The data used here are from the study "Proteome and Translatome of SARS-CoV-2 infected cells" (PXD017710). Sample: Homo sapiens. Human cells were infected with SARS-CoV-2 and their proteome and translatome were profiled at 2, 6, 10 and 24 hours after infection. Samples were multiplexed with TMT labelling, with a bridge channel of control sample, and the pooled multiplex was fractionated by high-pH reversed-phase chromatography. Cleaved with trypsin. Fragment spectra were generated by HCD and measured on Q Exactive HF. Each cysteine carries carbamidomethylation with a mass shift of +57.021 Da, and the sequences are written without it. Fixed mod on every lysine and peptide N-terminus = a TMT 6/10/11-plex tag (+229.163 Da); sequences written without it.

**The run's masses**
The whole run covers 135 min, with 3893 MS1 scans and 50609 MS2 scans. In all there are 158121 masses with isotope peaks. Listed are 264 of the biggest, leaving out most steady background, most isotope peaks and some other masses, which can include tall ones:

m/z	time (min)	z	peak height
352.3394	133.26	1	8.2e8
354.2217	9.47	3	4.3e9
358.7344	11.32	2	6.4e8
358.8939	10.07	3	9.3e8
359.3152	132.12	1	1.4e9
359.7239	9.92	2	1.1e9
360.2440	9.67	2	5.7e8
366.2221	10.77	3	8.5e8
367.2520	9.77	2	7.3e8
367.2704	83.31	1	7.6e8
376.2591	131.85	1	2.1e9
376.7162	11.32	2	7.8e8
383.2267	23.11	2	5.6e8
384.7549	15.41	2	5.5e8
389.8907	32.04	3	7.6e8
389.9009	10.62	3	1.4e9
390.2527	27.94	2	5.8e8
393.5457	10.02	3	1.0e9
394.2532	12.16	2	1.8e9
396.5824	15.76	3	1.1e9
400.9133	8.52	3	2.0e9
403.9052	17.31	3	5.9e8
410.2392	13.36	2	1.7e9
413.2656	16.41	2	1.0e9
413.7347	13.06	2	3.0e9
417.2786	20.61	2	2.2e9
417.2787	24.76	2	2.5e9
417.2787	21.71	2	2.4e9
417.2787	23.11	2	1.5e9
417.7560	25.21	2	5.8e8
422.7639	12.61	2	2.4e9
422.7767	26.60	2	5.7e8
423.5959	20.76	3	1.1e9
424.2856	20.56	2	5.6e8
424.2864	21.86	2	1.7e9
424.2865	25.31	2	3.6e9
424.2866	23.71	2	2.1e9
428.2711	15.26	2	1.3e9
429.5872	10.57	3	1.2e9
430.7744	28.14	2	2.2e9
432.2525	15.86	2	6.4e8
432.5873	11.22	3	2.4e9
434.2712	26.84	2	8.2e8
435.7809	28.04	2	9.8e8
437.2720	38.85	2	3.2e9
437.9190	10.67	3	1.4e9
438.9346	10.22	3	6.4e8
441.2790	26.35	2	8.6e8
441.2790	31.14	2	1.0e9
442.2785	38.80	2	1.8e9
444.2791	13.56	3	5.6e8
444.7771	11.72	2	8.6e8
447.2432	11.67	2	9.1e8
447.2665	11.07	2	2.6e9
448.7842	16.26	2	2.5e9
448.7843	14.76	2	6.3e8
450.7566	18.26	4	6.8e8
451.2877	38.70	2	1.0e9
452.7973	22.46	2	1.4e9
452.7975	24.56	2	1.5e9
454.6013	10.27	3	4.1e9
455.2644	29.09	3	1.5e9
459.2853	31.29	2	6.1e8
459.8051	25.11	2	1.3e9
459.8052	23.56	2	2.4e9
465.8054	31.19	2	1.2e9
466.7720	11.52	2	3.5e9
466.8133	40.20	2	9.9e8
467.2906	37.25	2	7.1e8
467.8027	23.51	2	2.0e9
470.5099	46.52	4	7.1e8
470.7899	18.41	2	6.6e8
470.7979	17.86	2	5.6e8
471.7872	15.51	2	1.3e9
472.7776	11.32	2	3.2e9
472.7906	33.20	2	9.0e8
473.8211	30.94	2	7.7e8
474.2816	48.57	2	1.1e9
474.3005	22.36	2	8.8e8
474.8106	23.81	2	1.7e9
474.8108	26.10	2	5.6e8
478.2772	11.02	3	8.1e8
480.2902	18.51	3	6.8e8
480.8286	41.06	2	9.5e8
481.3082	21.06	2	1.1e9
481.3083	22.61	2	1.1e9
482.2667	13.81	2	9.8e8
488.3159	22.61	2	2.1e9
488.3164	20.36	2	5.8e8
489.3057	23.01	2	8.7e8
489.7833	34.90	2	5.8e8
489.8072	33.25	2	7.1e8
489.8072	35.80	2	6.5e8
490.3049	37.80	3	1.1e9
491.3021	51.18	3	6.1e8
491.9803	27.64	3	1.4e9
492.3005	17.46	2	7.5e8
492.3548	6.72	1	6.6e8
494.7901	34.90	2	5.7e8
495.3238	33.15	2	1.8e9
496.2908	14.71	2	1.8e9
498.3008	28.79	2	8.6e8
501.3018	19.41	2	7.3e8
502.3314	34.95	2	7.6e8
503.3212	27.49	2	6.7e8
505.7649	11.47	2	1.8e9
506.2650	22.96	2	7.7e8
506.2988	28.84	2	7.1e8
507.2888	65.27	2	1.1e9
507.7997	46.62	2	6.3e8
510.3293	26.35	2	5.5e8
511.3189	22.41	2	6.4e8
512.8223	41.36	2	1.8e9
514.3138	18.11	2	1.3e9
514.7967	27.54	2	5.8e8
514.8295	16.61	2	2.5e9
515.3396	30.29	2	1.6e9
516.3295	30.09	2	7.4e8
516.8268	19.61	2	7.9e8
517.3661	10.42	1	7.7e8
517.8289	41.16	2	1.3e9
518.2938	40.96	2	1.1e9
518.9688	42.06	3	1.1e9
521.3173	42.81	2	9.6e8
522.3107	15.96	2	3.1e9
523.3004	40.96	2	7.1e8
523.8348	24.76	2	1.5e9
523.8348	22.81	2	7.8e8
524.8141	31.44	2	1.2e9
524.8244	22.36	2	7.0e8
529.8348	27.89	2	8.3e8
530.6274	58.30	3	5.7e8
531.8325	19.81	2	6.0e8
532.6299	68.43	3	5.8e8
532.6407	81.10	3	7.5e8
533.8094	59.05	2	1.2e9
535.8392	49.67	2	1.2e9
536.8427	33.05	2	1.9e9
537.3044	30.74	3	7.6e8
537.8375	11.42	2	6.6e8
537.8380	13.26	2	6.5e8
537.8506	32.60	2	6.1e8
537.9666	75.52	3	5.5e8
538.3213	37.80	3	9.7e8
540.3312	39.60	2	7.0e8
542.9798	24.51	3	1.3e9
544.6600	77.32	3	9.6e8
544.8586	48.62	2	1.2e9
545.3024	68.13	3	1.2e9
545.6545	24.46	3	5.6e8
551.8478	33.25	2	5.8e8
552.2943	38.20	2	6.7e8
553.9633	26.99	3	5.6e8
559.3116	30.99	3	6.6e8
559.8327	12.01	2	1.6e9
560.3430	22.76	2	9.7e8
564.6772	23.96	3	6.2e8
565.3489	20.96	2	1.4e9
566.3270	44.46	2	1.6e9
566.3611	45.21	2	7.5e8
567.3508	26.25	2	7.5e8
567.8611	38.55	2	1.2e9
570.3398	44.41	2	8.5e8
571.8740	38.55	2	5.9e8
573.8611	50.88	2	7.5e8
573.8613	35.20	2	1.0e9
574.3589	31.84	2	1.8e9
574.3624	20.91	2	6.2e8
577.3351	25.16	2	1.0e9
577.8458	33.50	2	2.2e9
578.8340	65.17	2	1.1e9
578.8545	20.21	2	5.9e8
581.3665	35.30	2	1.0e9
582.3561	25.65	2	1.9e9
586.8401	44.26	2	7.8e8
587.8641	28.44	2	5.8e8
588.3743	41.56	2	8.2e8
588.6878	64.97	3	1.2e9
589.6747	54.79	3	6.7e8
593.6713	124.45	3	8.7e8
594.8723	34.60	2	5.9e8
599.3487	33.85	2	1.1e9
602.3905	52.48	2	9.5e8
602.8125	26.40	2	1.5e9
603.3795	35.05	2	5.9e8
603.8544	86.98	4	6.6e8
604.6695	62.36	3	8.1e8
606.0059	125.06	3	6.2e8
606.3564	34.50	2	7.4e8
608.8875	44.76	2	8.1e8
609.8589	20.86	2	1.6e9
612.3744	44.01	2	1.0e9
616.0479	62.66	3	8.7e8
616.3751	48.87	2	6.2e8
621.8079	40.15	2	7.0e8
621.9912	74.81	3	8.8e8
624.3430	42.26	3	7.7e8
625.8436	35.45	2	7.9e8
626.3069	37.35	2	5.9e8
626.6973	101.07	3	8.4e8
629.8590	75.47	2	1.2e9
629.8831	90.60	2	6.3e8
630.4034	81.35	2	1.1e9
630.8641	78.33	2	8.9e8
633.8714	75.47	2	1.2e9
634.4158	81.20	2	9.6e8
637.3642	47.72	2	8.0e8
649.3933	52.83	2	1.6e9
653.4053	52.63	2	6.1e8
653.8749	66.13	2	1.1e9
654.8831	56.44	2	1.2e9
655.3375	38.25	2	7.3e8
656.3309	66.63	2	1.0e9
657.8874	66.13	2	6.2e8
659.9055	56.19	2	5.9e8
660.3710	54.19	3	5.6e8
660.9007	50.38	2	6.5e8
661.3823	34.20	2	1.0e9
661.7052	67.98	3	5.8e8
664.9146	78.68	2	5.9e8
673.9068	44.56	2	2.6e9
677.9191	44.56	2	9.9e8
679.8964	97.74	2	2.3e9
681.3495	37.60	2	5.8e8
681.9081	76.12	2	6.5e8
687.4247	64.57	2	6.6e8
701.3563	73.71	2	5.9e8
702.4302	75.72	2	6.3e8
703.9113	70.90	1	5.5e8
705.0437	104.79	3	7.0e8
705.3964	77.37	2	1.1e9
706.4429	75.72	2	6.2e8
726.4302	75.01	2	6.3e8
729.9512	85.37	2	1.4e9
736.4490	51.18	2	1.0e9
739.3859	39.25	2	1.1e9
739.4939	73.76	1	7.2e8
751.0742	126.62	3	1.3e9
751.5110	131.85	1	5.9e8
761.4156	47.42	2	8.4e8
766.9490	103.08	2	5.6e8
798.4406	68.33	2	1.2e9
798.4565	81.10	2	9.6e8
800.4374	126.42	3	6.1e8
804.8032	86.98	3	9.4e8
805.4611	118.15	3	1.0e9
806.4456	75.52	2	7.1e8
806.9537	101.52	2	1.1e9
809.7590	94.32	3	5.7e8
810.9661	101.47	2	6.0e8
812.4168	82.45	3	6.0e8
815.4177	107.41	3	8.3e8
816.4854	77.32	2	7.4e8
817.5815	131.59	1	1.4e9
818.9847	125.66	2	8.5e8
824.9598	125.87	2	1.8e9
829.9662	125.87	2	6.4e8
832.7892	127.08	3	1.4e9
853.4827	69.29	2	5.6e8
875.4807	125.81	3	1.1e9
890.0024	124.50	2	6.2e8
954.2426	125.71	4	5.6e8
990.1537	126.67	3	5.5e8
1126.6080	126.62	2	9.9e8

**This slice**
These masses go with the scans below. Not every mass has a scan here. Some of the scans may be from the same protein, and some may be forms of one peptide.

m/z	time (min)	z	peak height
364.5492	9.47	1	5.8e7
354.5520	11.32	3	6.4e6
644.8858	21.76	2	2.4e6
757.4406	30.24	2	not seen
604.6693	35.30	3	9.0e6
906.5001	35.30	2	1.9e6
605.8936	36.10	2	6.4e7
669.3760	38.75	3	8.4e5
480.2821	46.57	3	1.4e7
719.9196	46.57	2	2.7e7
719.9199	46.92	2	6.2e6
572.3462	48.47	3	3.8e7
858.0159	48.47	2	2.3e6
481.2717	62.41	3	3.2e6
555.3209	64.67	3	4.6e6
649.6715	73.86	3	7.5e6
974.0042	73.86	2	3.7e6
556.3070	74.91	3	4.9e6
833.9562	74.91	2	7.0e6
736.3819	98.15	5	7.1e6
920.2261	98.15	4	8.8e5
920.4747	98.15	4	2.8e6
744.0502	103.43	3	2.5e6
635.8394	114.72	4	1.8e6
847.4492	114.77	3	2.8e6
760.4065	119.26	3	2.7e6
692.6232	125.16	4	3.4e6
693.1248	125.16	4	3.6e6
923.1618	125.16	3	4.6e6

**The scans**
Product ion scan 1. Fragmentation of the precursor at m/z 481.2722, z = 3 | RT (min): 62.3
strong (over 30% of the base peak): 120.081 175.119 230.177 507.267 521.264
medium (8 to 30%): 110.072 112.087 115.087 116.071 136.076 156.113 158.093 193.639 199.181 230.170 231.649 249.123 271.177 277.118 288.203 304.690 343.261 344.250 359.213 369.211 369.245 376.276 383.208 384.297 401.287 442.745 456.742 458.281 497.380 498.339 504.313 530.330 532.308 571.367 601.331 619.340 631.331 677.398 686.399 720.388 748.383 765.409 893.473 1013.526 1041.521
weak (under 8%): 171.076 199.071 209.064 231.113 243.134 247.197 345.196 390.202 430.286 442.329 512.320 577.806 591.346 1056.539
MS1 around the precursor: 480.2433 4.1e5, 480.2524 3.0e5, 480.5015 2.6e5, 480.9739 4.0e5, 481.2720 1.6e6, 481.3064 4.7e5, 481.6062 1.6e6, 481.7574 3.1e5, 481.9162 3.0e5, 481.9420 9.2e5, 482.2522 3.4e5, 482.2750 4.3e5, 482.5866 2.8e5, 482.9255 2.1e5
Sequences that fit:
* RYSEFELLR (0.99)
From: Sorting nexin-4 (SNX4, O95219)
What each peak is:
| m/z | ion |
|---|---|
| 120.081 | imm(F) |
| 175.119 | y1 |
| 521.264 | b6++ |
| 230.170 | tag ion |
| 530.330 | y4 |
| 136.076 | imm(Y) |
| 383.208 | b4++ |
| 401.287 | y3 |
| 158.093 | y1-NH3 |
| 748.383 | b4-NH3 |
| 677.398 | y5 |
| 619.340 | b3-NH3 |
| 532.308 | b2-NH3 |
| 288.203 | y2 |
| 1041.521 | b6 |
| 271.177 | y2-NH3 |
| 456.742 | b5++ |
| 277.118 | internal EF |
| 112.087 | imm(R-NH3) |
| 1013.526 | a6 |
| 193.639 | b1++ |
| 249.123 | internal EF-CO |
| 765.409 | b4 |
| 893.473 | y7 |
| 512.320 | y4-H2O |
| 1056.539 | y8 |
| 243.134 | internal EL |
| 577.806 | b7++ |
| 390.202 | internal FEL |

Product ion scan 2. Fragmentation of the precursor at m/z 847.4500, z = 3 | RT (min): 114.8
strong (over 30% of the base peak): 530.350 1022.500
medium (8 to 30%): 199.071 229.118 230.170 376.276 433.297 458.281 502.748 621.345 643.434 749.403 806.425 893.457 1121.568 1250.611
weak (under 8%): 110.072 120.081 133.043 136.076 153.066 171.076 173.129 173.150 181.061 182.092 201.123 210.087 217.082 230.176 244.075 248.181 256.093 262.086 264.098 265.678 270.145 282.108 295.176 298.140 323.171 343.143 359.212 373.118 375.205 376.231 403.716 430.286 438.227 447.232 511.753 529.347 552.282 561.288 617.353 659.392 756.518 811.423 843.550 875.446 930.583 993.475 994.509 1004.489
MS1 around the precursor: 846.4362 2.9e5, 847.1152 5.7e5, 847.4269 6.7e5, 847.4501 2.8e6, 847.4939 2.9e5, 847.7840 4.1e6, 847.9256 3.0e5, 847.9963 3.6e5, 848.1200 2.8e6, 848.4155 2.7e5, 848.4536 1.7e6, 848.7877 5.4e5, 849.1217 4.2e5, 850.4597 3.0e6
Sequences that fit:
* EVYQGSEVECTVSSLLPGK (0.99)
From: Fibronectin type-III domain-containing protein 3A (FNDC3A, Q9Y2H6)
What each peak is:
| m/z | ion |
|---|---|
| 530.350 | y3 |
| 1022.500 | b7 |
| 230.170 | tag ion |
| 376.276 | y1 |
| 643.434 | y4 |
| 749.403 | b4 |
| 1121.568 | b8 |
| 621.345 | b3 |
| 433.297 | y2 |
| 806.425 | b5 |
| 1250.611 | b9 |
| 458.281 | b2 |
| 893.457 | b6 |
| 229.118 | internal EV |
| 199.071 | internal SE-H2O |
| 875.446 | b6-H2O |
| 359.212 | b1 |
| 201.123 | internal TV |
| 136.076 | imm(Y) |
| 930.583 | y7 |
| 244.075 | internal CT-H2O |
| 994.509 | a7 |
| 133.043 | imm(C(cam)) |
| 173.129 | internal TV-CO |
| 1004.489 | b7-H2O |
| 756.518 | y5 |
| 265.678 | y3++ |
| 430.286 | a2 |
| 217.082 | internal SE |
| 843.550 | y6 |
| 262.086 | internal CT |

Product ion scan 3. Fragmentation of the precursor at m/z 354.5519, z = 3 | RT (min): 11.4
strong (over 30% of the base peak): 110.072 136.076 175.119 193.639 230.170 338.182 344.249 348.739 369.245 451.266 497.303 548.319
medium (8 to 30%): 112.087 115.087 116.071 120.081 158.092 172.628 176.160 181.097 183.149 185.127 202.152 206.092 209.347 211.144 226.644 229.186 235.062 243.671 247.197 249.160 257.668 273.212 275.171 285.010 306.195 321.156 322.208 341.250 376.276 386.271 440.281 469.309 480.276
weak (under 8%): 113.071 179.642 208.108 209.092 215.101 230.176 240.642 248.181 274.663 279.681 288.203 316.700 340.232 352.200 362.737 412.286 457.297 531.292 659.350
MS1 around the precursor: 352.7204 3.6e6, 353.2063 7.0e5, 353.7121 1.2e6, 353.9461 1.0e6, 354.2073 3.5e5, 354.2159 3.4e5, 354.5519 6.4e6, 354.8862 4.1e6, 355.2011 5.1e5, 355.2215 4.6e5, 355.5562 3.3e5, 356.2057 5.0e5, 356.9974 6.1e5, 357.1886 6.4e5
Sequences that fit:
* RAGPYIR (0.40)
* RAGYPIR (0.35)
The order of two neighbouring residues is in doubt.
What each peak is (first sequence):
| m/z | ion |
|---|---|
| 175.119 | y1 |
| 230.170 | tag ion |
| 136.076 | imm(Y) |
| 548.319 | y4 |
| 497.303 | b3-NH3 |
| 193.639 | b1++ |
| 451.266 | y3 |
| 386.271 | b1 |
| 158.092 | y1-NH3 |
| 112.087 | imm(R-NH3) |
| 257.668 | b3++ |
| 440.281 | b2-NH3 |
| 306.195 | b4++ |
| 659.350 | y6-NH3 |
| 274.663 | y4++ |
| 531.292 | y4-NH3 |
| 288.203 | y2 |

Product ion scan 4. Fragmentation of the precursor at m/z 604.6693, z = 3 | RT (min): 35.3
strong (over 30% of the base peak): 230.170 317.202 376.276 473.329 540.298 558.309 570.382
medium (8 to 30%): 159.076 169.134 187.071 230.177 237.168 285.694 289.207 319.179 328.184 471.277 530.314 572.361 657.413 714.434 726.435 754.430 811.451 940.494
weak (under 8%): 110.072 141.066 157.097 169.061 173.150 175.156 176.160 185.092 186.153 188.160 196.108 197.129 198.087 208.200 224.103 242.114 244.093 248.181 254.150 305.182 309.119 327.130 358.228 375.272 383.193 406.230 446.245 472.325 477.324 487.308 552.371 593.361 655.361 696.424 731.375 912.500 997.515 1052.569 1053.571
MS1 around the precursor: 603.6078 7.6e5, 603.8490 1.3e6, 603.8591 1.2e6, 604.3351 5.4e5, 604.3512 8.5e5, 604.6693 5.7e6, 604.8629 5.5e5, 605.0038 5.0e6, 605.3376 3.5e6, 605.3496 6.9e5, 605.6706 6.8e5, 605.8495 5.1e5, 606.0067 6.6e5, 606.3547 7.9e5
Sequences that fit:
* SPGSPVGEGTGSPPK (0.99)
From: Alpha-adducin (ADD1, P35611)
What each peak is:
| m/z | ion |
|---|---|
| 473.329 | y2 |
| 376.276 | y1 |
| 558.309 | b4 |
| 230.170 | tag ion |
| 570.382 | y3 |
| 540.298 | b4-H2O |
| 317.202 | b1 |
| 754.430 | b6 |
| 285.694 | y3++ |
| 726.435 | a6 |
| 811.451 | b7 |
| 530.314 | a4 |
| 187.071 | internal GE |
| 169.134 | internal PV-CO |
| 237.168 | y2++ |
| 471.277 | b3 |
| 159.076 | internal GT |
| 657.413 | y4 |
| 714.434 | y5 |
| 940.494 | b8 |
| 289.207 | a1 |
| 157.097 | internal VG |
| 141.066 | internal GT-H2O |
| 254.150 | internal PVG |
| 197.129 | internal PV |
| 912.500 | a8 |
| 552.371 | y3-H2O |
| 224.103 | internal PGS-H2O |
| 997.515 | b9 |
| 242.114 | internal PGS |
| 244.093 | internal GEG |
| 696.424 | y5-H2O |
| 655.361 | b5 |
| 383.193 | internal PVGE |
| 185.092 | internal SP |
| 169.061 | internal GE-H2O |

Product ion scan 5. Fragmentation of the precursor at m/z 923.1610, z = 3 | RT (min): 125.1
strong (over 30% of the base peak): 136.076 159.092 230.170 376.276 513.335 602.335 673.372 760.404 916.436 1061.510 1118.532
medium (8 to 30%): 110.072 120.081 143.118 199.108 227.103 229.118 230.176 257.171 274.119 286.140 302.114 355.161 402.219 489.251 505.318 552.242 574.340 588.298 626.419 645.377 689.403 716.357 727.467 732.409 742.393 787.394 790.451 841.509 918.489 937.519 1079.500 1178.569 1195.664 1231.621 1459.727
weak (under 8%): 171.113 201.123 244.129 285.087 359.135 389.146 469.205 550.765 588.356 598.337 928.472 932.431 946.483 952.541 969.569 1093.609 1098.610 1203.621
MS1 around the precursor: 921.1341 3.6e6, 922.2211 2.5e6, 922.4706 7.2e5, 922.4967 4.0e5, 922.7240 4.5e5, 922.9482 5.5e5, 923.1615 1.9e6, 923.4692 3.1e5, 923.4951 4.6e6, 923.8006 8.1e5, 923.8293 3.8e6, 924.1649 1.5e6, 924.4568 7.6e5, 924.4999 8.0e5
Sequences that fit:
* GDSLASWDGILDLPEQNTIHK (0.99)
From: TBC1 domain family member 23 (TBC1D23, Q9NUY8)
What each peak is:
| m/z | ion |
|---|---|
| 513.335 | y2 |
| 376.276 | y1 |
| 673.372 | b5 |
| 230.170 | tag ion |
| 1118.532 | b9 |
| 760.404 | b6 |
| 159.092 | imm(W) |
| 602.335 | b4 |
| 1061.510 | b8 |
| 742.393 | b6-H2O |
| 1195.664 | y8 |
| 402.219 | b2 |
| 626.419 | y3 |
| 110.072 | imm(H) |
| 489.251 | b3 |
| 355.161 | internal PEQ |
| 227.103 | internal PE |
| 841.509 | y5 |
| 727.467 | y4 |
| 574.340 | a4 |
| 1231.621 | b10 |
| 1459.727 | b12 |
| 257.171 | y2++ |
| 229.118 | internal LD |
| 645.377 | a5 |
| 199.108 | internal PE-CO |
| 143.118 | internal GI-CO |
| 732.409 | a6 |
| 274.119 | internal SW |
| 286.140 | internal DGI |
| 302.114 | internal WD |
| 918.489 | a7 |
| 946.483 | b7 |
| 598.337 | y8++ |
| 928.472 | b7-H2O |
| 389.146 | internal SWD |
| 1203.621 | a10 |
| 359.135 | internal WDG |
| 469.205 | internal PEQN |
| 201.123 | internal SL |
| 1098.610 | y7 |
| 952.541 | y6-NH3 |
| 171.113 | internal GI |
| 969.569 | y6 |

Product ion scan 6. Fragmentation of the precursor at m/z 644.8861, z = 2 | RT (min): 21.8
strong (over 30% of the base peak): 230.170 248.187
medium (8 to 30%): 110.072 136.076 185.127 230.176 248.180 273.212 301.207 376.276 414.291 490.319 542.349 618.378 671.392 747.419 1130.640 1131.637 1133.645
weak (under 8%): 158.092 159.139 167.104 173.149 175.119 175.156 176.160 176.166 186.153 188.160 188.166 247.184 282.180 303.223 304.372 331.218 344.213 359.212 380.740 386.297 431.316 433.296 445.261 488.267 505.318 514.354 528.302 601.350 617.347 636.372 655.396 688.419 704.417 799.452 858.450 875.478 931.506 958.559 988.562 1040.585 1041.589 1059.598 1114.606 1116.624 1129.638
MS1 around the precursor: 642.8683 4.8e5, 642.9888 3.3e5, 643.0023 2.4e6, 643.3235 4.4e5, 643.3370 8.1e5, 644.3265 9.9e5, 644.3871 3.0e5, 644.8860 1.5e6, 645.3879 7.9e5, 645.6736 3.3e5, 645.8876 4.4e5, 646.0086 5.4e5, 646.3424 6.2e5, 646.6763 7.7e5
Sequences that fit:
* ALQEQGGK (0.99)
From: Protein Hook homolog 2 (HOOK2, Q96ED9)
What each peak is:
| m/z | ion |
|---|---|
| 230.170 | tag ion |
| 301.207 | b1 |
| 376.276 | y1 |
| 273.212 | a1 |
| 414.291 | b2 |
| 490.319 | y3 |
| 542.349 | b3 |
| 618.378 | y4 |
| 671.392 | b4 |
| 747.419 | y5 |
| 875.478 | y6 |
| 858.450 | y6-NH3 |
| 514.354 | a3 |
| 799.452 | b5 |
| 988.562 | y7 |
| 386.297 | a2 |
| 433.296 | y2 |
| 601.350 | y4-NH3 |
| 636.372 | precursor-NH3++ |

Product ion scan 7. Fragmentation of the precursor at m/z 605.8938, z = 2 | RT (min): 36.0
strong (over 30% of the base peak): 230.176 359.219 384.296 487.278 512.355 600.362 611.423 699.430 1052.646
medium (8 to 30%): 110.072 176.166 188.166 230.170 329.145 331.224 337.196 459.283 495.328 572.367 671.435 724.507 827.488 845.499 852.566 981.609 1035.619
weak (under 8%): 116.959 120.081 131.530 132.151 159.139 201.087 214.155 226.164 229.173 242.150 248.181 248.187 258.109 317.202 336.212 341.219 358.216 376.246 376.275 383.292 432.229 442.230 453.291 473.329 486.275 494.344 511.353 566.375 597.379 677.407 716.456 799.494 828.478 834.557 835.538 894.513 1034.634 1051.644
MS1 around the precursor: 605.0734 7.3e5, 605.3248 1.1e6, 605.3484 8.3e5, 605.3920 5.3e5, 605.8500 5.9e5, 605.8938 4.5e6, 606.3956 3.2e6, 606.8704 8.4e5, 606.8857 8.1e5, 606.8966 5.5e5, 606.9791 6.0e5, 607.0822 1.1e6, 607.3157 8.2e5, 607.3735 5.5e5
Sequences that fit: unidentified

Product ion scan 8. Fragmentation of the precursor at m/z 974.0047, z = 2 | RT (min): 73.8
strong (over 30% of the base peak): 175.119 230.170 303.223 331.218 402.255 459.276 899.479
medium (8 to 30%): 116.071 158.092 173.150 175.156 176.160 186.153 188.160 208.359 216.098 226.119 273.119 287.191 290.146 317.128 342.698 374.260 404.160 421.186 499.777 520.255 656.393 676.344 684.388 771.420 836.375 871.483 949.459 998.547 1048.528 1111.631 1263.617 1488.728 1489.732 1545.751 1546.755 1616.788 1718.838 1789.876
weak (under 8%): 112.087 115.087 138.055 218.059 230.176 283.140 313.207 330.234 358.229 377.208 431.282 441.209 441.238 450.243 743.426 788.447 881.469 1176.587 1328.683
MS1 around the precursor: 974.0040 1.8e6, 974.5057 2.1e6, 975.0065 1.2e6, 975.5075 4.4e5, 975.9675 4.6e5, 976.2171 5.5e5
Sequences that fit:
* TAGPQSQVLCGVVMDR (0.99)
From: Alpha-adducin (ADD1, P35611)
What each peak is:
| m/z | ion |
|---|---|
| 230.170 | tag ion |
| 175.119 | y1 |
| 331.218 | b1 |
| 402.255 | b2 |
| 899.479 | b7 |
| 459.276 | b3 |
| 303.223 | a1 |
| 684.388 | b5 |
| 374.260 | a2 |
| 998.547 | b8 |
| 949.459 | y8 |
| 1546.755 | y14 isotope |
| 226.119 | internal PQ |
| 317.128 | internal CGV |
| 1545.751 | y14 |
| 836.375 | y7 |
| 676.344 | y6 |
| 771.420 | b6 |
| 273.119 | y2-NH3 |
| 1616.788 | y15 |
| 1489.732 | y13 isotope |
| 1263.617 | y11 |
| 158.092 | y1-NH3 |
| 656.393 | a5 |
| 1488.728 | y13 |
| 216.098 | internal QS |
| 421.186 | y3 |
| 871.483 | a7 |
| 520.255 | y4 |
| 1048.528 | y9 |
| 1111.631 | b9 |
| 404.160 | y3-NH3 |
| 290.146 | y2 |
| 1176.587 | y10 |
| 441.209 | internal PQSQ |
| 881.469 | b7-H2O |
| 112.087 | imm(R-NH3) |
| 218.059 | internal CG |
| 1328.683 | b11 |
| 431.282 | a3 |
| 743.426 | a6 |
| 283.140 | internal GPQ |

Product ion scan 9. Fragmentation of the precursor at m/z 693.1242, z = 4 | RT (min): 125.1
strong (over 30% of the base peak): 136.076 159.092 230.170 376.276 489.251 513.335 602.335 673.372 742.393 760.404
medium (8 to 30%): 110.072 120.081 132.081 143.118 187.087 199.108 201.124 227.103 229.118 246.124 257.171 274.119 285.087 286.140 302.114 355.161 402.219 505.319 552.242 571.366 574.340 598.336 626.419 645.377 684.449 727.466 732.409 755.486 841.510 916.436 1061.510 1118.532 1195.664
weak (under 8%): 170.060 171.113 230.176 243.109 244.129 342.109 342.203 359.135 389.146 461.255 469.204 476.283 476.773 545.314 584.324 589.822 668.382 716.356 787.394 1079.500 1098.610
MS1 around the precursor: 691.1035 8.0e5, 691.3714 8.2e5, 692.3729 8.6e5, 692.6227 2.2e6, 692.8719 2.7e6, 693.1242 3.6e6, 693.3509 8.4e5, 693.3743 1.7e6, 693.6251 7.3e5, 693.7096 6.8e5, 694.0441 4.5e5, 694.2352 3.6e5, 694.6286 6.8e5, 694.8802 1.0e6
Sequences that fit:
* GDSLASWDGILDLPEQNTIHK at M+2 (0.99)
From: TBC1 domain family member 23 (TBC1D23, Q9NUY8)
What each peak is:
| m/z | ion |
|---|---|
| 513.335 | y2 |
| 159.092 | imm(W) |
| 376.276 | y1 |
| 673.372 | b5 |
| 602.335 | b4 |
| 760.404 | b6 |
| 230.170 | tag ion |
| 489.251 | b3 |
| 742.393 | b6-H2O |
| 1118.532 | b9 |
| 598.336 | y8++ |
| 574.340 | a4 |
| 402.219 | b2 |
| 626.419 | y3 |
| 355.161 | internal PEQ |
| 227.103 | internal PE |
| 841.510 | y5 |
| 1061.510 | b8 |
| 727.466 | y4 |
| 645.377 | a5 |
| 199.108 | internal PE-CO |
| 143.118 | internal GI-CO |
| 229.118 | internal LD |
| 1195.664 | y8 |
| 201.124 | internal SL |
| 246.124 | internal SW-CO |
| 274.119 | internal SW |
| 732.409 | a6 |
| 110.072 | imm(H) |
| 257.171 | y2++ |
| 286.140 | internal DGI |
| 302.114 | internal WD |
| 476.773 | y6-NH3++ |
| 461.255 | a3 |
| 469.204 | internal PEQN |
| 389.146 | internal SWD |
| 171.113 | internal GI |
| 243.109 | internal QN |
| 584.324 | b4-H2O |
| 1098.610 | y7 |
| 589.822 | y8-NH3++ |
| 359.135 | internal WDG |
| 476.283 | y6-H2O++ |
| 342.203 | internal ILD |

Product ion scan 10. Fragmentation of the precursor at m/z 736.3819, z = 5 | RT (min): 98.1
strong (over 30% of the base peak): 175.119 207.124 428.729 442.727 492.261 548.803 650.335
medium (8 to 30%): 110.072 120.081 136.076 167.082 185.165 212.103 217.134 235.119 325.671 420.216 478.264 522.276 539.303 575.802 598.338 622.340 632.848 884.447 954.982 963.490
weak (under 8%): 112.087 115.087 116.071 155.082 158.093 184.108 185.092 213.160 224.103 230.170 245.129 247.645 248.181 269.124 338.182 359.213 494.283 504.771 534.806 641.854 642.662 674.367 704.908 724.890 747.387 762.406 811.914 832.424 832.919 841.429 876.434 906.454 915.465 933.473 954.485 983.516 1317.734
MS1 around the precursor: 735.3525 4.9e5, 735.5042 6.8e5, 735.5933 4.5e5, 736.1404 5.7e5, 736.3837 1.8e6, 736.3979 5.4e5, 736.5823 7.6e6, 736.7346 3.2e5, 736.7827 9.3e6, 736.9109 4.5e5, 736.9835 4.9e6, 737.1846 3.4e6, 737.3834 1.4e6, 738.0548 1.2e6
Sequences that fit:
* EYQPHVIVSTTGPNPFTTLTDRELEEYRR (0.99)
From: Alpha-adducin (ADD1, P35611)
What each peak is:
| m/z | ion |
|---|---|
| 442.727 | b5++ |
| 650.335 | b3 |
| 492.261 | b6++ |
| 175.119 | y1 |
| 548.803 | b7++ |
| 207.124 | internal PH-CO |
| 598.338 | b8++ |
| 110.072 | imm(H) |
| 522.276 | b2 |
| 212.103 | internal PN |
| 217.134 | internal PF-CO |
| 120.081 | imm(F) |
| 884.447 | b5 |
| 954.982 | y15-NH3++ |
| 185.165 | internal VI-CO |
| 136.076 | imm(Y) |
| 632.848 | b9-H2O++ |
| 235.119 | internal PH |
| 622.340 | a3 |
| 575.802 | y8++ |
| 963.490 | y15++ |
| 359.213 | b1 |
| 213.160 | internal VI |
| 494.283 | y3 |
| 983.516 | b6 |
| 230.170 | tag ion |
| 155.082 | internal GP |
| 832.919 | y13-NH3++ |
| 641.854 | b9++ |
| 762.406 | b12-H2O++ |
| 841.429 | y13++ |
| 269.124 | internal GPN |
| 247.645 | y3++ |
| 245.129 | internal PF |
| 184.108 | internal PN-CO |
| 642.662 | y15+++ |
| 954.485 | y15-H2O++ |
| 747.387 | b4 |
| 158.093 | y1-NH3 |
| 906.454 | y14-NH3++ |
| 112.087 | imm(R-NH3) |
| 832.424 | y13-H2O++ |

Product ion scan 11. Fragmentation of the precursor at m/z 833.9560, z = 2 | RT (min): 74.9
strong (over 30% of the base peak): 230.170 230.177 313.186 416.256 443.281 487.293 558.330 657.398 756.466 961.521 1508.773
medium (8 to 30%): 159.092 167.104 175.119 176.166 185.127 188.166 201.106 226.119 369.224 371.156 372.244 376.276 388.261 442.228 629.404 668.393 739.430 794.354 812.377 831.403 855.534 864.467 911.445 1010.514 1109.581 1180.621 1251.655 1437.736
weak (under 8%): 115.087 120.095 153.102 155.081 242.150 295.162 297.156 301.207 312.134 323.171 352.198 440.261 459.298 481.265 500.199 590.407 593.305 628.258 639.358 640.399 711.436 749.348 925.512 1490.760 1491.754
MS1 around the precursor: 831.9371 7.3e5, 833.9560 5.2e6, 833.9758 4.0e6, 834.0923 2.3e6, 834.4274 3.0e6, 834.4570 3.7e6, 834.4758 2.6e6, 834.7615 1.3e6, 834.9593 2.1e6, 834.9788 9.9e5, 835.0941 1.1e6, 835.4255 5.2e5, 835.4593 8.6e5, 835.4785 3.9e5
Sequences that fit:
* WAAVVVPPGEEQR (0.90)
From: HLA class I histocompatibility antigen, alpha chain F (HLA-F, P30511)
What each peak is:
| m/z | ion |
|---|---|
| 558.330 | b3 |
| 657.398 | b4 |
| 756.466 | b5 |
| 487.293 | b2 |
| 230.170 | tag ion |
| 416.256 | b1 |
| 159.092 | imm(W) |
| 812.377 | y7 |
| 1251.655 | y12 |
| 1180.621 | y11 |
| 1010.514 | y9 |
| 388.261 | a1 |
| 855.534 | b6 |
| 911.445 | y8 |
| 1109.581 | y10 |
| 175.119 | y1 |
| 242.150 | internal AAV |
| 459.298 | a2 |
Looks chimeric with: AAAPQAWAGPMEEPPQAQAPPR/3 at m/z 834.09, with y3 369.224, b2 372.244, y4 440.261, b3 443.281, y6 639.358, b5 668.393, b6 739.430, y8 864.467, b7 925.512, y9 961.521

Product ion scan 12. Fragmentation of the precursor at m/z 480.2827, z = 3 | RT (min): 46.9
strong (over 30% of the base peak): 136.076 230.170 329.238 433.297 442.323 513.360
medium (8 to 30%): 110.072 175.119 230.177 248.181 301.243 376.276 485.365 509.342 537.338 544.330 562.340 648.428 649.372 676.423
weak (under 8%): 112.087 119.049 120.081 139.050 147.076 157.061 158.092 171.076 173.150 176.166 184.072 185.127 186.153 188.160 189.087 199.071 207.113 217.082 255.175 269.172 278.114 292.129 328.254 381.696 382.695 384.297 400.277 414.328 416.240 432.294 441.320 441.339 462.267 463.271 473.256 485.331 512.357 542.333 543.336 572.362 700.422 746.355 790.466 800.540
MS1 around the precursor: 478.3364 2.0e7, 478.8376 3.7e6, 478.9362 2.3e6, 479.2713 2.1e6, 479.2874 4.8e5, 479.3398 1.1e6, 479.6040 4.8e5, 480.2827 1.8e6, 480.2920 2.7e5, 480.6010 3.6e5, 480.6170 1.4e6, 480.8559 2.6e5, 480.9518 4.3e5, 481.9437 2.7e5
Sequences that fit:
* VIAYNSEGK (0.99)
From: Fibronectin type-III domain-containing protein 3A (FNDC3A, Q9Y2H6)
What each peak is:
| m/z | ion |
|---|---|
| 513.360 | b3 |
| 136.076 | imm(Y) |
| 433.297 | y2 |
| 442.323 | b2 |
| 230.170 | tag ion |
| 329.238 | b1 |
| 376.276 | y1 |
| 676.423 | b4 |
| 301.243 | a1 |
| 562.340 | y3 |
| 649.372 | y4 |
| 648.428 | a4 |
| 544.330 | y3-H2O |
| 485.365 | a3 |
| 414.328 | a2 |
| 790.466 | b5 |
| 189.087 | internal SE-CO |
| 185.127 | internal IA |
| 278.114 | internal YN |
| 217.082 | internal SE |
| 199.071 | internal SE-H2O |

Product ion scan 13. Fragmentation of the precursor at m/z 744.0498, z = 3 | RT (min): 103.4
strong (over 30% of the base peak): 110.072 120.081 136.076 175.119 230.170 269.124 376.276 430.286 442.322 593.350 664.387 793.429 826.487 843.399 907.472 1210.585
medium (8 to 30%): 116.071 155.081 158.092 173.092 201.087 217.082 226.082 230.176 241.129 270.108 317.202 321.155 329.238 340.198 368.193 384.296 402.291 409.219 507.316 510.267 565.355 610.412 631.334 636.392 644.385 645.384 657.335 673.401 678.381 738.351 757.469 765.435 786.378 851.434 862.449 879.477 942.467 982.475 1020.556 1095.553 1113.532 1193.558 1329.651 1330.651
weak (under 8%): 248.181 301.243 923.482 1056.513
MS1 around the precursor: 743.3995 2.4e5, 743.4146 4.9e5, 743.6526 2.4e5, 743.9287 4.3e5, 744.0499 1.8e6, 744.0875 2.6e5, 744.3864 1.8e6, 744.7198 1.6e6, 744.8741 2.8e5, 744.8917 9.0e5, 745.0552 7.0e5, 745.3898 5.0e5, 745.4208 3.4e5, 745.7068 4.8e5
Sequences that fit:
* SLYAENLPGNVGEFTAYR (0.99)
From: Leukocyte receptor cluster member 8 (LENG8, Q96PV6)
What each peak is:
| m/z | ion |
|---|---|
| 907.472 | b6 |
| 793.429 | b5 |
| 593.350 | b3 |
| 230.170 | tag ion |
| 664.387 | b4 |
| 1210.585 | y11 |
| 843.399 | y7 |
| 430.286 | b2 |
| 269.124 | internal PGN |
| 136.076 | imm(Y) |
| 175.119 | y1 |
| 120.081 | imm(F) |
| 155.081 | internal PG |
| 317.202 | b1 |
| 657.335 | y5 |
| 1113.532 | y10 |
| 879.477 | a6 |
| 765.435 | a5 |
| 565.355 | a3 |
| 158.092 | y1-NH3 |
| 942.467 | y8 |
| 510.267 | y4 |
| 368.193 | internal PGNV |
| 201.087 | internal AE |
| 321.155 | y2-NH3 |
| 402.291 | a2 |
| 1193.558 | y11-NH3 |
| 1020.556 | b7 |
| 173.092 | internal TA |
| 636.392 | a4 |
| 786.378 | y6 |
| 409.219 | y3 |
| 1056.513 | y9 |

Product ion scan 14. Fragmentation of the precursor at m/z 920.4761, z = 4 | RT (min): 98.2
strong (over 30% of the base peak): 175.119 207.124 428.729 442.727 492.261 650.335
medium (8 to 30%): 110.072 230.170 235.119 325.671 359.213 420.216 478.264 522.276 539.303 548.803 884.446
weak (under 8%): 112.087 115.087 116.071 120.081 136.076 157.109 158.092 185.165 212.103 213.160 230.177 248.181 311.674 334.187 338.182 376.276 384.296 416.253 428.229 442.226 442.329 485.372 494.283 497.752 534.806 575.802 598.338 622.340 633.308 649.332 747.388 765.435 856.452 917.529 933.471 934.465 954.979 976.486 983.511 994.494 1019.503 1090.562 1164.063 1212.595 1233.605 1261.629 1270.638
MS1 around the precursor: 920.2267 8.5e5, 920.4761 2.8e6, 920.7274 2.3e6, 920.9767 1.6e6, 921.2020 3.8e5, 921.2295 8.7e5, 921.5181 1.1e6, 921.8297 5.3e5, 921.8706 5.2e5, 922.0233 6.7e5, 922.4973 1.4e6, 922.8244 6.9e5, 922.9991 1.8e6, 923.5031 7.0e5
Sequences that fit:
* EYQPHVIVSTTGPNPFTTLTDRELEEYRR at M+1 (0.90)
From: Alpha-adducin (ADD1, P35611)
What each peak is:
| m/z | ion |
|---|---|
| 650.335 | b3 |
| 442.727 | b5++ |
| 207.124 | internal PH-CO |
| 175.119 | y1 |
| 492.261 | b6++ |
| 522.276 | b2 |
| 110.072 | imm(H) |
| 230.170 | tag ion |
| 359.213 | b1 |
| 884.446 | b5 |
| 548.803 | b7++ |
| 235.119 | internal PH |
| 622.340 | a3 |
| 136.076 | imm(Y) |
| 747.388 | b4 |
| 598.338 | b8++ |
| 212.103 | internal PN |
| 1233.605 | y21-NH3++ |
| 494.283 | y3 |
| 112.087 | imm(R-NH3) |
| 185.165 | internal VI-CO |
| 983.511 | b6 |
| 120.081 | imm(F) |
| 213.160 | internal VI |
| 954.979 | y15-NH3++ |
| 856.452 | a5 |
| 157.109 | y1-H2O |
| 158.092 | y1-NH3 |
| 994.494 | y7 |
| 334.187 | internal PHV |
| 575.802 | y8++ |
| 497.752 | y7++ |
| 976.486 | y7-H2O |

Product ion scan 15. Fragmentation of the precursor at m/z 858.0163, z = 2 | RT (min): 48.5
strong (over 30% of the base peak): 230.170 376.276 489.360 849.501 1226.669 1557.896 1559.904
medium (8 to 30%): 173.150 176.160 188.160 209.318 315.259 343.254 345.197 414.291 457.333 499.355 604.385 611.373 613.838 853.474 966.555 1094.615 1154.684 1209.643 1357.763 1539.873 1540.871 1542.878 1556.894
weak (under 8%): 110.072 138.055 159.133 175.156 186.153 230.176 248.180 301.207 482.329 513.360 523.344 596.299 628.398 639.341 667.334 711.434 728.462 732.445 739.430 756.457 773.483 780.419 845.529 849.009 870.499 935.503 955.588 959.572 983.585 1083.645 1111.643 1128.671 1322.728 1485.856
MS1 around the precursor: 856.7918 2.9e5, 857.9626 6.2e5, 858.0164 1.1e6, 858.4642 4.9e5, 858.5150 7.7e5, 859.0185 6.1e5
Sequences that fit:
* IREQNLQDIK (0.99)
From: Alpha-adducin (ADD1, P35611)
What each peak is:
| m/z | ion |
|---|---|
| 230.170 | tag ion |
| 1226.669 | b8 |
| 489.360 | y2 |
| 376.276 | y1 |
| 849.501 | precursor-NH3++ |
| 1209.643 | b8-NH3 |
| 613.838 | b8++ |
| 853.474 | b5-NH3 |
| 315.259 | a1 |
| 343.254 | b1 |
| 966.555 | b6-NH3 |
| 604.385 | y3 |
| 499.355 | b2 |
| 611.373 | b3-NH3 |
| 1094.615 | b7-NH3 |
| 732.445 | y4 |
| 482.329 | b2-NH3 |
| 628.398 | b3 |
| 870.499 | b5 |
| 739.430 | b4-NH3 |
| 955.588 | a6 |
| 1322.728 | b9-NH3 |
| 1083.645 | a7 |
| 1111.643 | b7 |
| 959.572 | y6 |
| 845.529 | y5 |
| 983.585 | b6 |
| 849.009 | precursor-H2O++ |
| 756.457 | b4 |
| 728.462 | a4 |

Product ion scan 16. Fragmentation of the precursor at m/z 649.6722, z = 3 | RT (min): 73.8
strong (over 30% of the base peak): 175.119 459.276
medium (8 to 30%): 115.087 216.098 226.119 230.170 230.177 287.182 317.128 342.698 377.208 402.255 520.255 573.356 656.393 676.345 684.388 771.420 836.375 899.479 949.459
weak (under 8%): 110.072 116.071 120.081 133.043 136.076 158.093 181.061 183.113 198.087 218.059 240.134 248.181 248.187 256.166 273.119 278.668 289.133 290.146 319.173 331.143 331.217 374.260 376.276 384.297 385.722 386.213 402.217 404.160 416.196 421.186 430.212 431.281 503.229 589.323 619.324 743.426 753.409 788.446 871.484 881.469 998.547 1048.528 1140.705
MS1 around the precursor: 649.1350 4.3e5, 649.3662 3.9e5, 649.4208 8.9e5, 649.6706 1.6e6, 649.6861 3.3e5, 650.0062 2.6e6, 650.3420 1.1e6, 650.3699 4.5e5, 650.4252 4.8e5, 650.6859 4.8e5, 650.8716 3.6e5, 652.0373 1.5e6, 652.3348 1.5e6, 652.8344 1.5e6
The same neutral mass as scan 8, in a different charge state and at about the same time. Recurring here: scan 8's y1, y2, y3, y4, y6, y7, y8 and y9.
Sequences that fit:
* TAGPQSQVLCGVVMDR (0.99)
From: Alpha-adducin (ADD1, P35611)
What each peak is:
| m/z | ion |
|---|---|
| 459.276 | b3 |
| 175.119 | y1 |
| 684.388 | b5 |
| 836.375 | y7 |
| 949.459 | y8 |
| 676.345 | y6 |
| 402.255 | b2 |
| 317.128 | internal CGV |
| 899.479 | b7 |
| 230.170 | tag ion |
| 216.098 | internal QS |
| 226.119 | internal PQ |
| 520.255 | y4 |
| 656.393 | a5 |
| 771.420 | b6 |
| 753.409 | b6-H2O |
| 331.217 | b1 |
| 1048.528 | y9 |
| 218.059 | internal CG |
| 273.119 | y2-NH3 |
| 421.186 | y3 |
| 158.093 | y1-NH3 |
| 404.160 | y3-NH3 |
| 331.143 | internal LCG |
| 133.043 | imm(C(cam)) |
| 871.484 | a7 |
| 256.166 | internal GVV |
| 619.324 | y5 |
| 416.196 | internal CGVV |
| 881.469 | b7-H2O |
| 198.087 | internal QS-H2O |
| 743.426 | a6 |
| 290.146 | y2 |
| 998.547 | b8 |
| 503.229 | y4-NH3 |
| 430.212 | internal VLCG |
| 374.260 | a2 |
| 431.281 | a3 |

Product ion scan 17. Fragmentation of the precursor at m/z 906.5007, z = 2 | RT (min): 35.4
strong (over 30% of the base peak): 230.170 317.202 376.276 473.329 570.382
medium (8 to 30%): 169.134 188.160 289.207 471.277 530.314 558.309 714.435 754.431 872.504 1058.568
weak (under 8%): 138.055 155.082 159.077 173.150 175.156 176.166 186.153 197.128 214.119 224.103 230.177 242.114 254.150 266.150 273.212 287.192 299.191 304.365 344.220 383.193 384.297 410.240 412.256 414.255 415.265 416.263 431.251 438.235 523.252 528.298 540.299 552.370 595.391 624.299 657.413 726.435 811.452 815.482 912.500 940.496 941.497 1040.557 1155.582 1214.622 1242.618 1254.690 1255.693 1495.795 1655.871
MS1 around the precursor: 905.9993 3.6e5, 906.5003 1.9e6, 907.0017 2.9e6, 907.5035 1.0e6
Same neutral mass as scan 4, at another charge and at about the same time. Shared peaks include scan 4's b6, b7, b8, y1, y2, y3, y4 and y5.
Sequences that fit:
* SPGSPVGEGTGSPPK (0.99)
From: Alpha-adducin (ADD1, P35611)
What each peak is:
| m/z | ion |
|---|---|
| 230.170 | tag ion |
| 570.382 | y3 |
| 376.276 | y1 |
| 317.202 | b1 |
| 473.329 | y2 |
| 558.309 | b4 |
| 289.207 | a1 |
| 530.314 | a4 |
| 471.277 | b3 |
| 714.435 | y5 |
| 169.134 | internal PV-CO |
| 872.504 | y7 |
| 754.431 | b6 |
| 1058.568 | y9 |
| 657.413 | y4 |
| 242.114 | internal PGS |
| 540.299 | b4-H2O |
| 1214.622 | a12 |
| 383.193 | internal PVGE |
| 726.435 | a6 |
| 1242.618 | b12 |
| 1255.693 | y11 isotope |
| 815.482 | y6 |
| 1254.690 | y11 |
| 552.370 | y3-H2O |
| 438.235 | internal PGSPV |
| 414.255 | b2 |
| 941.497 | b8 isotope |
| 155.082 | internal PG |
| 940.496 | b8 |
| 1155.582 | b11 |
| 811.452 | b7 |
| 1495.795 | y14 |
| 912.500 | a8 |
| 1040.557 | y9-H2O |
| 197.128 | internal PV |
| 254.150 | internal PVG |
| 224.103 | internal PGS-H2O |
| 159.077 | internal GT |

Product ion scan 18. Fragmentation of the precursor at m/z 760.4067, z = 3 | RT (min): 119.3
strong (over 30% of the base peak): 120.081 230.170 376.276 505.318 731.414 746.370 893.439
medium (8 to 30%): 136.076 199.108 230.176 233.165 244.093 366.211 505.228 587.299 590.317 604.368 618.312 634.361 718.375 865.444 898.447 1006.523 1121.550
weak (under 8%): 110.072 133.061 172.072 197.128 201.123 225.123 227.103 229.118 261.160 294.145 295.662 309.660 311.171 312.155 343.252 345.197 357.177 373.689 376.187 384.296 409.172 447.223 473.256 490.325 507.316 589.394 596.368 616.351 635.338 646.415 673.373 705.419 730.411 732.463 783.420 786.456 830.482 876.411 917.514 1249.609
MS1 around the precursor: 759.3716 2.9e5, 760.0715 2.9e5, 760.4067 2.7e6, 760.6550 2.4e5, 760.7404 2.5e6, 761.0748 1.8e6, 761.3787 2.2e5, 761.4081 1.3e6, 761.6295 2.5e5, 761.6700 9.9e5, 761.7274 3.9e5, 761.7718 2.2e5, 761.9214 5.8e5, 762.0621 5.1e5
Sequences that fit:
* DCLQFIDQLSVPEEK (0.99)
From: TBC1 domain family member 23 (TBC1D23, Q9NUY8)
What each peak is:
| m/z | ion |
|---|---|
| 731.414 | y4 |
| 746.370 | b4 |
| 893.439 | b5 |
| 120.081 | imm(F) |
| 230.170 | tag ion |
| 376.276 | y1 |
| 505.318 | y2 |
| 618.312 | b3 |
| 505.228 | b2 |
| 1121.550 | b7 |
| 634.361 | y3 |
| 1006.523 | b6 |
| 865.444 | a5 |
| 244.093 | internal DQ |
| 718.375 | a4 |
| 233.165 | internal FI-CO |
| 590.317 | a3 |
| 199.108 | internal PE-CO |
| 366.211 | y4++ |
| 917.514 | y6 |
| 345.197 | b1 |
| 227.103 | internal PE |
| 229.118 | internal ID |
| 1249.609 | b8 |
| 830.482 | y5 |
| 261.160 | internal FI |
| 197.128 | internal VP |
| 201.123 | internal LS |
| 376.187 | internal FID |
| 876.411 | b5-NH3 |
| 357.177 | internal IDQ |
| 616.351 | y3-H2O |

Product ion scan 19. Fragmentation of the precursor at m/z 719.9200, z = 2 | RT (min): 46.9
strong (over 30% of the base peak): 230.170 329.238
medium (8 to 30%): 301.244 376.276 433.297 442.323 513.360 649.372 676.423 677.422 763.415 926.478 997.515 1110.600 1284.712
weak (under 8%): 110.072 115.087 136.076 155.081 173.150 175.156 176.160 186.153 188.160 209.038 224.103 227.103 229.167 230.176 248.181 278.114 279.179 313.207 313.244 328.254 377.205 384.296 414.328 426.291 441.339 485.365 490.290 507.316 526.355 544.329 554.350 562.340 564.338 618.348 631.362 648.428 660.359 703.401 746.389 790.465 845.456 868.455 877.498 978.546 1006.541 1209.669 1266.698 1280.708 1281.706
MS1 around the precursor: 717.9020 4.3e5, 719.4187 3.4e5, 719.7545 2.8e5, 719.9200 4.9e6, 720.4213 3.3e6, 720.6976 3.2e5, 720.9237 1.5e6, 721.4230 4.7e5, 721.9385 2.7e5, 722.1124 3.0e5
Same neutral mass as scan 12, at another charge and at about the same time. Shared peaks include scan 12's b2, b3, b4, b5, y1, y2, y3 and y4.
Sequences that fit:
* VIAYNSEGK (0.99)
From: Fibronectin type-III domain-containing protein 3A (FNDC3A, Q9Y2H6)
What each peak is:
| m/z | ion |
|---|---|
| 230.170 | tag ion |
| 329.238 | b1 |
| 301.244 | a1 |
| 442.323 | b2 |
| 513.360 | b3 |
| 433.297 | y2 |
| 997.515 | y7 |
| 376.276 | y1 |
| 649.372 | y4 |
| 926.478 | y6 |
| 763.415 | y5 |
| 1110.600 | y8 |
| 676.423 | b4 |
| 790.465 | b5 |
| 562.340 | y3 |
| 414.328 | a2 |
| 136.076 | imm(Y) |
| 877.498 | b6 |
| 648.428 | a4 |
| 1006.541 | b7 |
| 485.365 | a3 |
| 746.389 | y5-NH3 |
| 544.329 | y3-H2O |
| 978.546 | a7 |
| 631.362 | y4-H2O |
| 278.114 | internal YN |

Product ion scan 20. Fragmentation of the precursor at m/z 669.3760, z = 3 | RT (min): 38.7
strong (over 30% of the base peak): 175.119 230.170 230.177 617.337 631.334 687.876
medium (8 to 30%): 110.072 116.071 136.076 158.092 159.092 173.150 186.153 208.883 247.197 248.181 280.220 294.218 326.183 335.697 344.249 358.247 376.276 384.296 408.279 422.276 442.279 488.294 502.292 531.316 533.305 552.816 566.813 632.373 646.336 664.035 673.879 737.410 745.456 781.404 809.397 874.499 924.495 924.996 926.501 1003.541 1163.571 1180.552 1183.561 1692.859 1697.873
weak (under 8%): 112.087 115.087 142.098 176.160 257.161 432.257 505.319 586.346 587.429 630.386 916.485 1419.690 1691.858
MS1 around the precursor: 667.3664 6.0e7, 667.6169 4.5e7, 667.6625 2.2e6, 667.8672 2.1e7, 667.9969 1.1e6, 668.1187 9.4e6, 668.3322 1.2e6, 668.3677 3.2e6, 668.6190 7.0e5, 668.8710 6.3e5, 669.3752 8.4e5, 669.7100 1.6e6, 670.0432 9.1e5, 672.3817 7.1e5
Sequences that fit:
* KQQCEELVTGTVR (0.99)
From: Sorting nexin-4 (SNX4, O95219)
What each peak is:
| m/z | ion |
|---|---|
| 631.334 | b6++ |
| 175.119 | y1 |
| 230.170 | tag ion |
| 687.876 | b7++ |
| 566.813 | b5++ |
| 158.092 | y1-NH3 |
| 874.499 | y8 |
| 745.456 | y7 |
| 737.410 | b8++ |
| 422.276 | b3++ |
| 632.373 | y6 |
| 533.305 | y5 |
| 502.292 | b4++ |
| 358.247 | b2++ |
| 1163.571 | y10 |
| 294.218 | b1++ |
| 1003.541 | y9 |
| 257.161 | y2-NH3 |
| 112.087 | imm(R-NH3) |
| 1419.690 | y12 |
| 587.429 | b1 |
| 432.257 | y4 |

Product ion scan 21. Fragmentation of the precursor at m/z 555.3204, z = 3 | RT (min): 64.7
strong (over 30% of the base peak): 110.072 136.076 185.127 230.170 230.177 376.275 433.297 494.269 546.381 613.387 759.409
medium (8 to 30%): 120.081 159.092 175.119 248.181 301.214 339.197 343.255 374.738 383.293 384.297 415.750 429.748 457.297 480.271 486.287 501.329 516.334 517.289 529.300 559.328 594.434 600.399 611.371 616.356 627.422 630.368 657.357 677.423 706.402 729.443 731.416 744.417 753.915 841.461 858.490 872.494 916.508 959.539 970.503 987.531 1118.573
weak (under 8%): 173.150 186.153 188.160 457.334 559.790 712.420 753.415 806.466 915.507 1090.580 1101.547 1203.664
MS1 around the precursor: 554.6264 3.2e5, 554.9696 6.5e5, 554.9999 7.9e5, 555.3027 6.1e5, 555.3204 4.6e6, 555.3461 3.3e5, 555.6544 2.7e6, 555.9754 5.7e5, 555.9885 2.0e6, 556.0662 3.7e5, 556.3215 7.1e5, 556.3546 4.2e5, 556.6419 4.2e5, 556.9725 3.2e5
Sequences that fit:
* LRETEEMLGK (0.99)
From: Charged multivesicular body protein 4c (CHMP4C, Q96CF2)
What each peak is:
| m/z | ion |
|---|---|
| 230.170 | tag ion |
| 433.297 | y2 |
| 376.275 | y1 |
| 546.381 | y3 |
| 494.269 | b6++ |
| 987.531 | b6 |
| 970.503 | b6-NH3 |
| 841.461 | b5-NH3 |
| 429.748 | b5++ |
| 677.423 | y4 |
| 611.371 | b3-NH3 |
| 343.255 | b1 |
| 729.443 | b4 |
| 600.399 | a3 |
| 959.539 | a6 |
| 858.490 | b5 |
| 1118.573 | b7 |
| 559.790 | b7++ |
| 712.420 | b4-NH3 |
| 1090.580 | a7 |
| 1101.547 | b7-NH3 |
| 806.466 | y5 |

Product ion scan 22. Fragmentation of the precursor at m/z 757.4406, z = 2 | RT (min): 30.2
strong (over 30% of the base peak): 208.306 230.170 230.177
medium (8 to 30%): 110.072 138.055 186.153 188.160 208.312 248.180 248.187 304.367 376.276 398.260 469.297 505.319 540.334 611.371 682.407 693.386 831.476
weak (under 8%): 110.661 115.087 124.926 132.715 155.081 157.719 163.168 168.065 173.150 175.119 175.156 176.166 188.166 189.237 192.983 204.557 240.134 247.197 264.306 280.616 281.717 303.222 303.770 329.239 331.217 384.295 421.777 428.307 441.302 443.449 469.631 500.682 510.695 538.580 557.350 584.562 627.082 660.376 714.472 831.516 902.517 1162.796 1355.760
Sequences that fit: no confident match

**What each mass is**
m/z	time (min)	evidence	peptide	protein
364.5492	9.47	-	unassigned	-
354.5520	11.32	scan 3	RAGPYIR (only a guess)	-
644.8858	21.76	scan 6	ALQEQGGK	HOOK2
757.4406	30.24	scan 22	unassigned	-
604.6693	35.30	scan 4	SPGSPVGEGTGSPPK	ADD1
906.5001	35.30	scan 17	SPGSPVGEGTGSPPK	ADD1
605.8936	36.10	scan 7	unassigned	-
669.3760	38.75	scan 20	KQQCEELVTGTVR	SNX4
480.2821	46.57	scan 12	VIAYNSEGK	FNDC3A
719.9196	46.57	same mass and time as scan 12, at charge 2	VIAYNSEGK	FNDC3A
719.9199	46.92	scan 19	VIAYNSEGK	FNDC3A
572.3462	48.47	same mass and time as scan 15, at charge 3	IREQNLQDIK	ADD1
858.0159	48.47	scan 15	IREQNLQDIK	ADD1
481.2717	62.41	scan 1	RYSEFELLR	SNX4
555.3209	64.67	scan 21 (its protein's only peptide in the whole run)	LRETEEMLGK	CHMP4C (rests on one peptide)
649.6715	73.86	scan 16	TAGPQSQVLCGVVMDR	ADD1
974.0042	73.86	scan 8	TAGPQSQVLCGVVMDR	ADD1
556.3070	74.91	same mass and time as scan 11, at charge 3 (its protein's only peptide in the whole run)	WAAVVVPPGEEQR	HLA-F (rests on one peptide)
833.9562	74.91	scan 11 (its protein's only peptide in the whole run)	WAAVVVPPGEEQR	HLA-F (rests on one peptide)
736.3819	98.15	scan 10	EYQPHVIVSTTGPNPFTTLTDRELEEYRR	ADD1
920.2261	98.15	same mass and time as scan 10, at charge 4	EYQPHVIVSTTGPNPFTTLTDRELEEYRR	ADD1
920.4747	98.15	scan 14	EYQPHVIVSTTGPNPFTTLTDRELEEYRR at M+1	ADD1
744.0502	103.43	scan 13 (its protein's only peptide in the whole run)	SLYAENLPGNVGEFTAYR	LENG8 (rests on one peptide)
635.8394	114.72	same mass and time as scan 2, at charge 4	EVYQGSEVECTVSSLLPGK	FNDC3A
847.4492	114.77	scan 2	EVYQGSEVECTVSSLLPGK	FNDC3A
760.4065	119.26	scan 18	DCLQFIDQLSVPEEK	TBC1D23
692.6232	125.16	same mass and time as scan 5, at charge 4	GDSLASWDGILDLPEQNTIHK	TBC1D23
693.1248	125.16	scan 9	GDSLASWDGILDLPEQNTIHK at M+2	TBC1D23
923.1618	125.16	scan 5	GDSLASWDGILDLPEQNTIHK	TBC1D23

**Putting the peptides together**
- Scans 1 and 20: 2 peptides of Sorting nexin-4 (SNX4, O95219). These scans cover residues 106-114 and 339-351 of its 450 residues.
- Scans 2, 12 and 19: 2 peptides of Fibronectin type-III domain-containing protein 3A (FNDC3A, Q9Y2H6). These scans cover residues 540-548 and 711-729 of its 1198 residues.
- Scans 4, 8, 10, 14, 15, 16 and 17: 4 peptides of Alpha-adducin (ADD1, P35611). These scans cover residues 355-369, 506-531 and 549-577 of its 737 residues.
- Scans 5, 9 and 18: 2 peptides of TBC1 domain family member 23 (TBC1D23, Q9NUY8). These scans cover residues 64-99 of its 699 residues.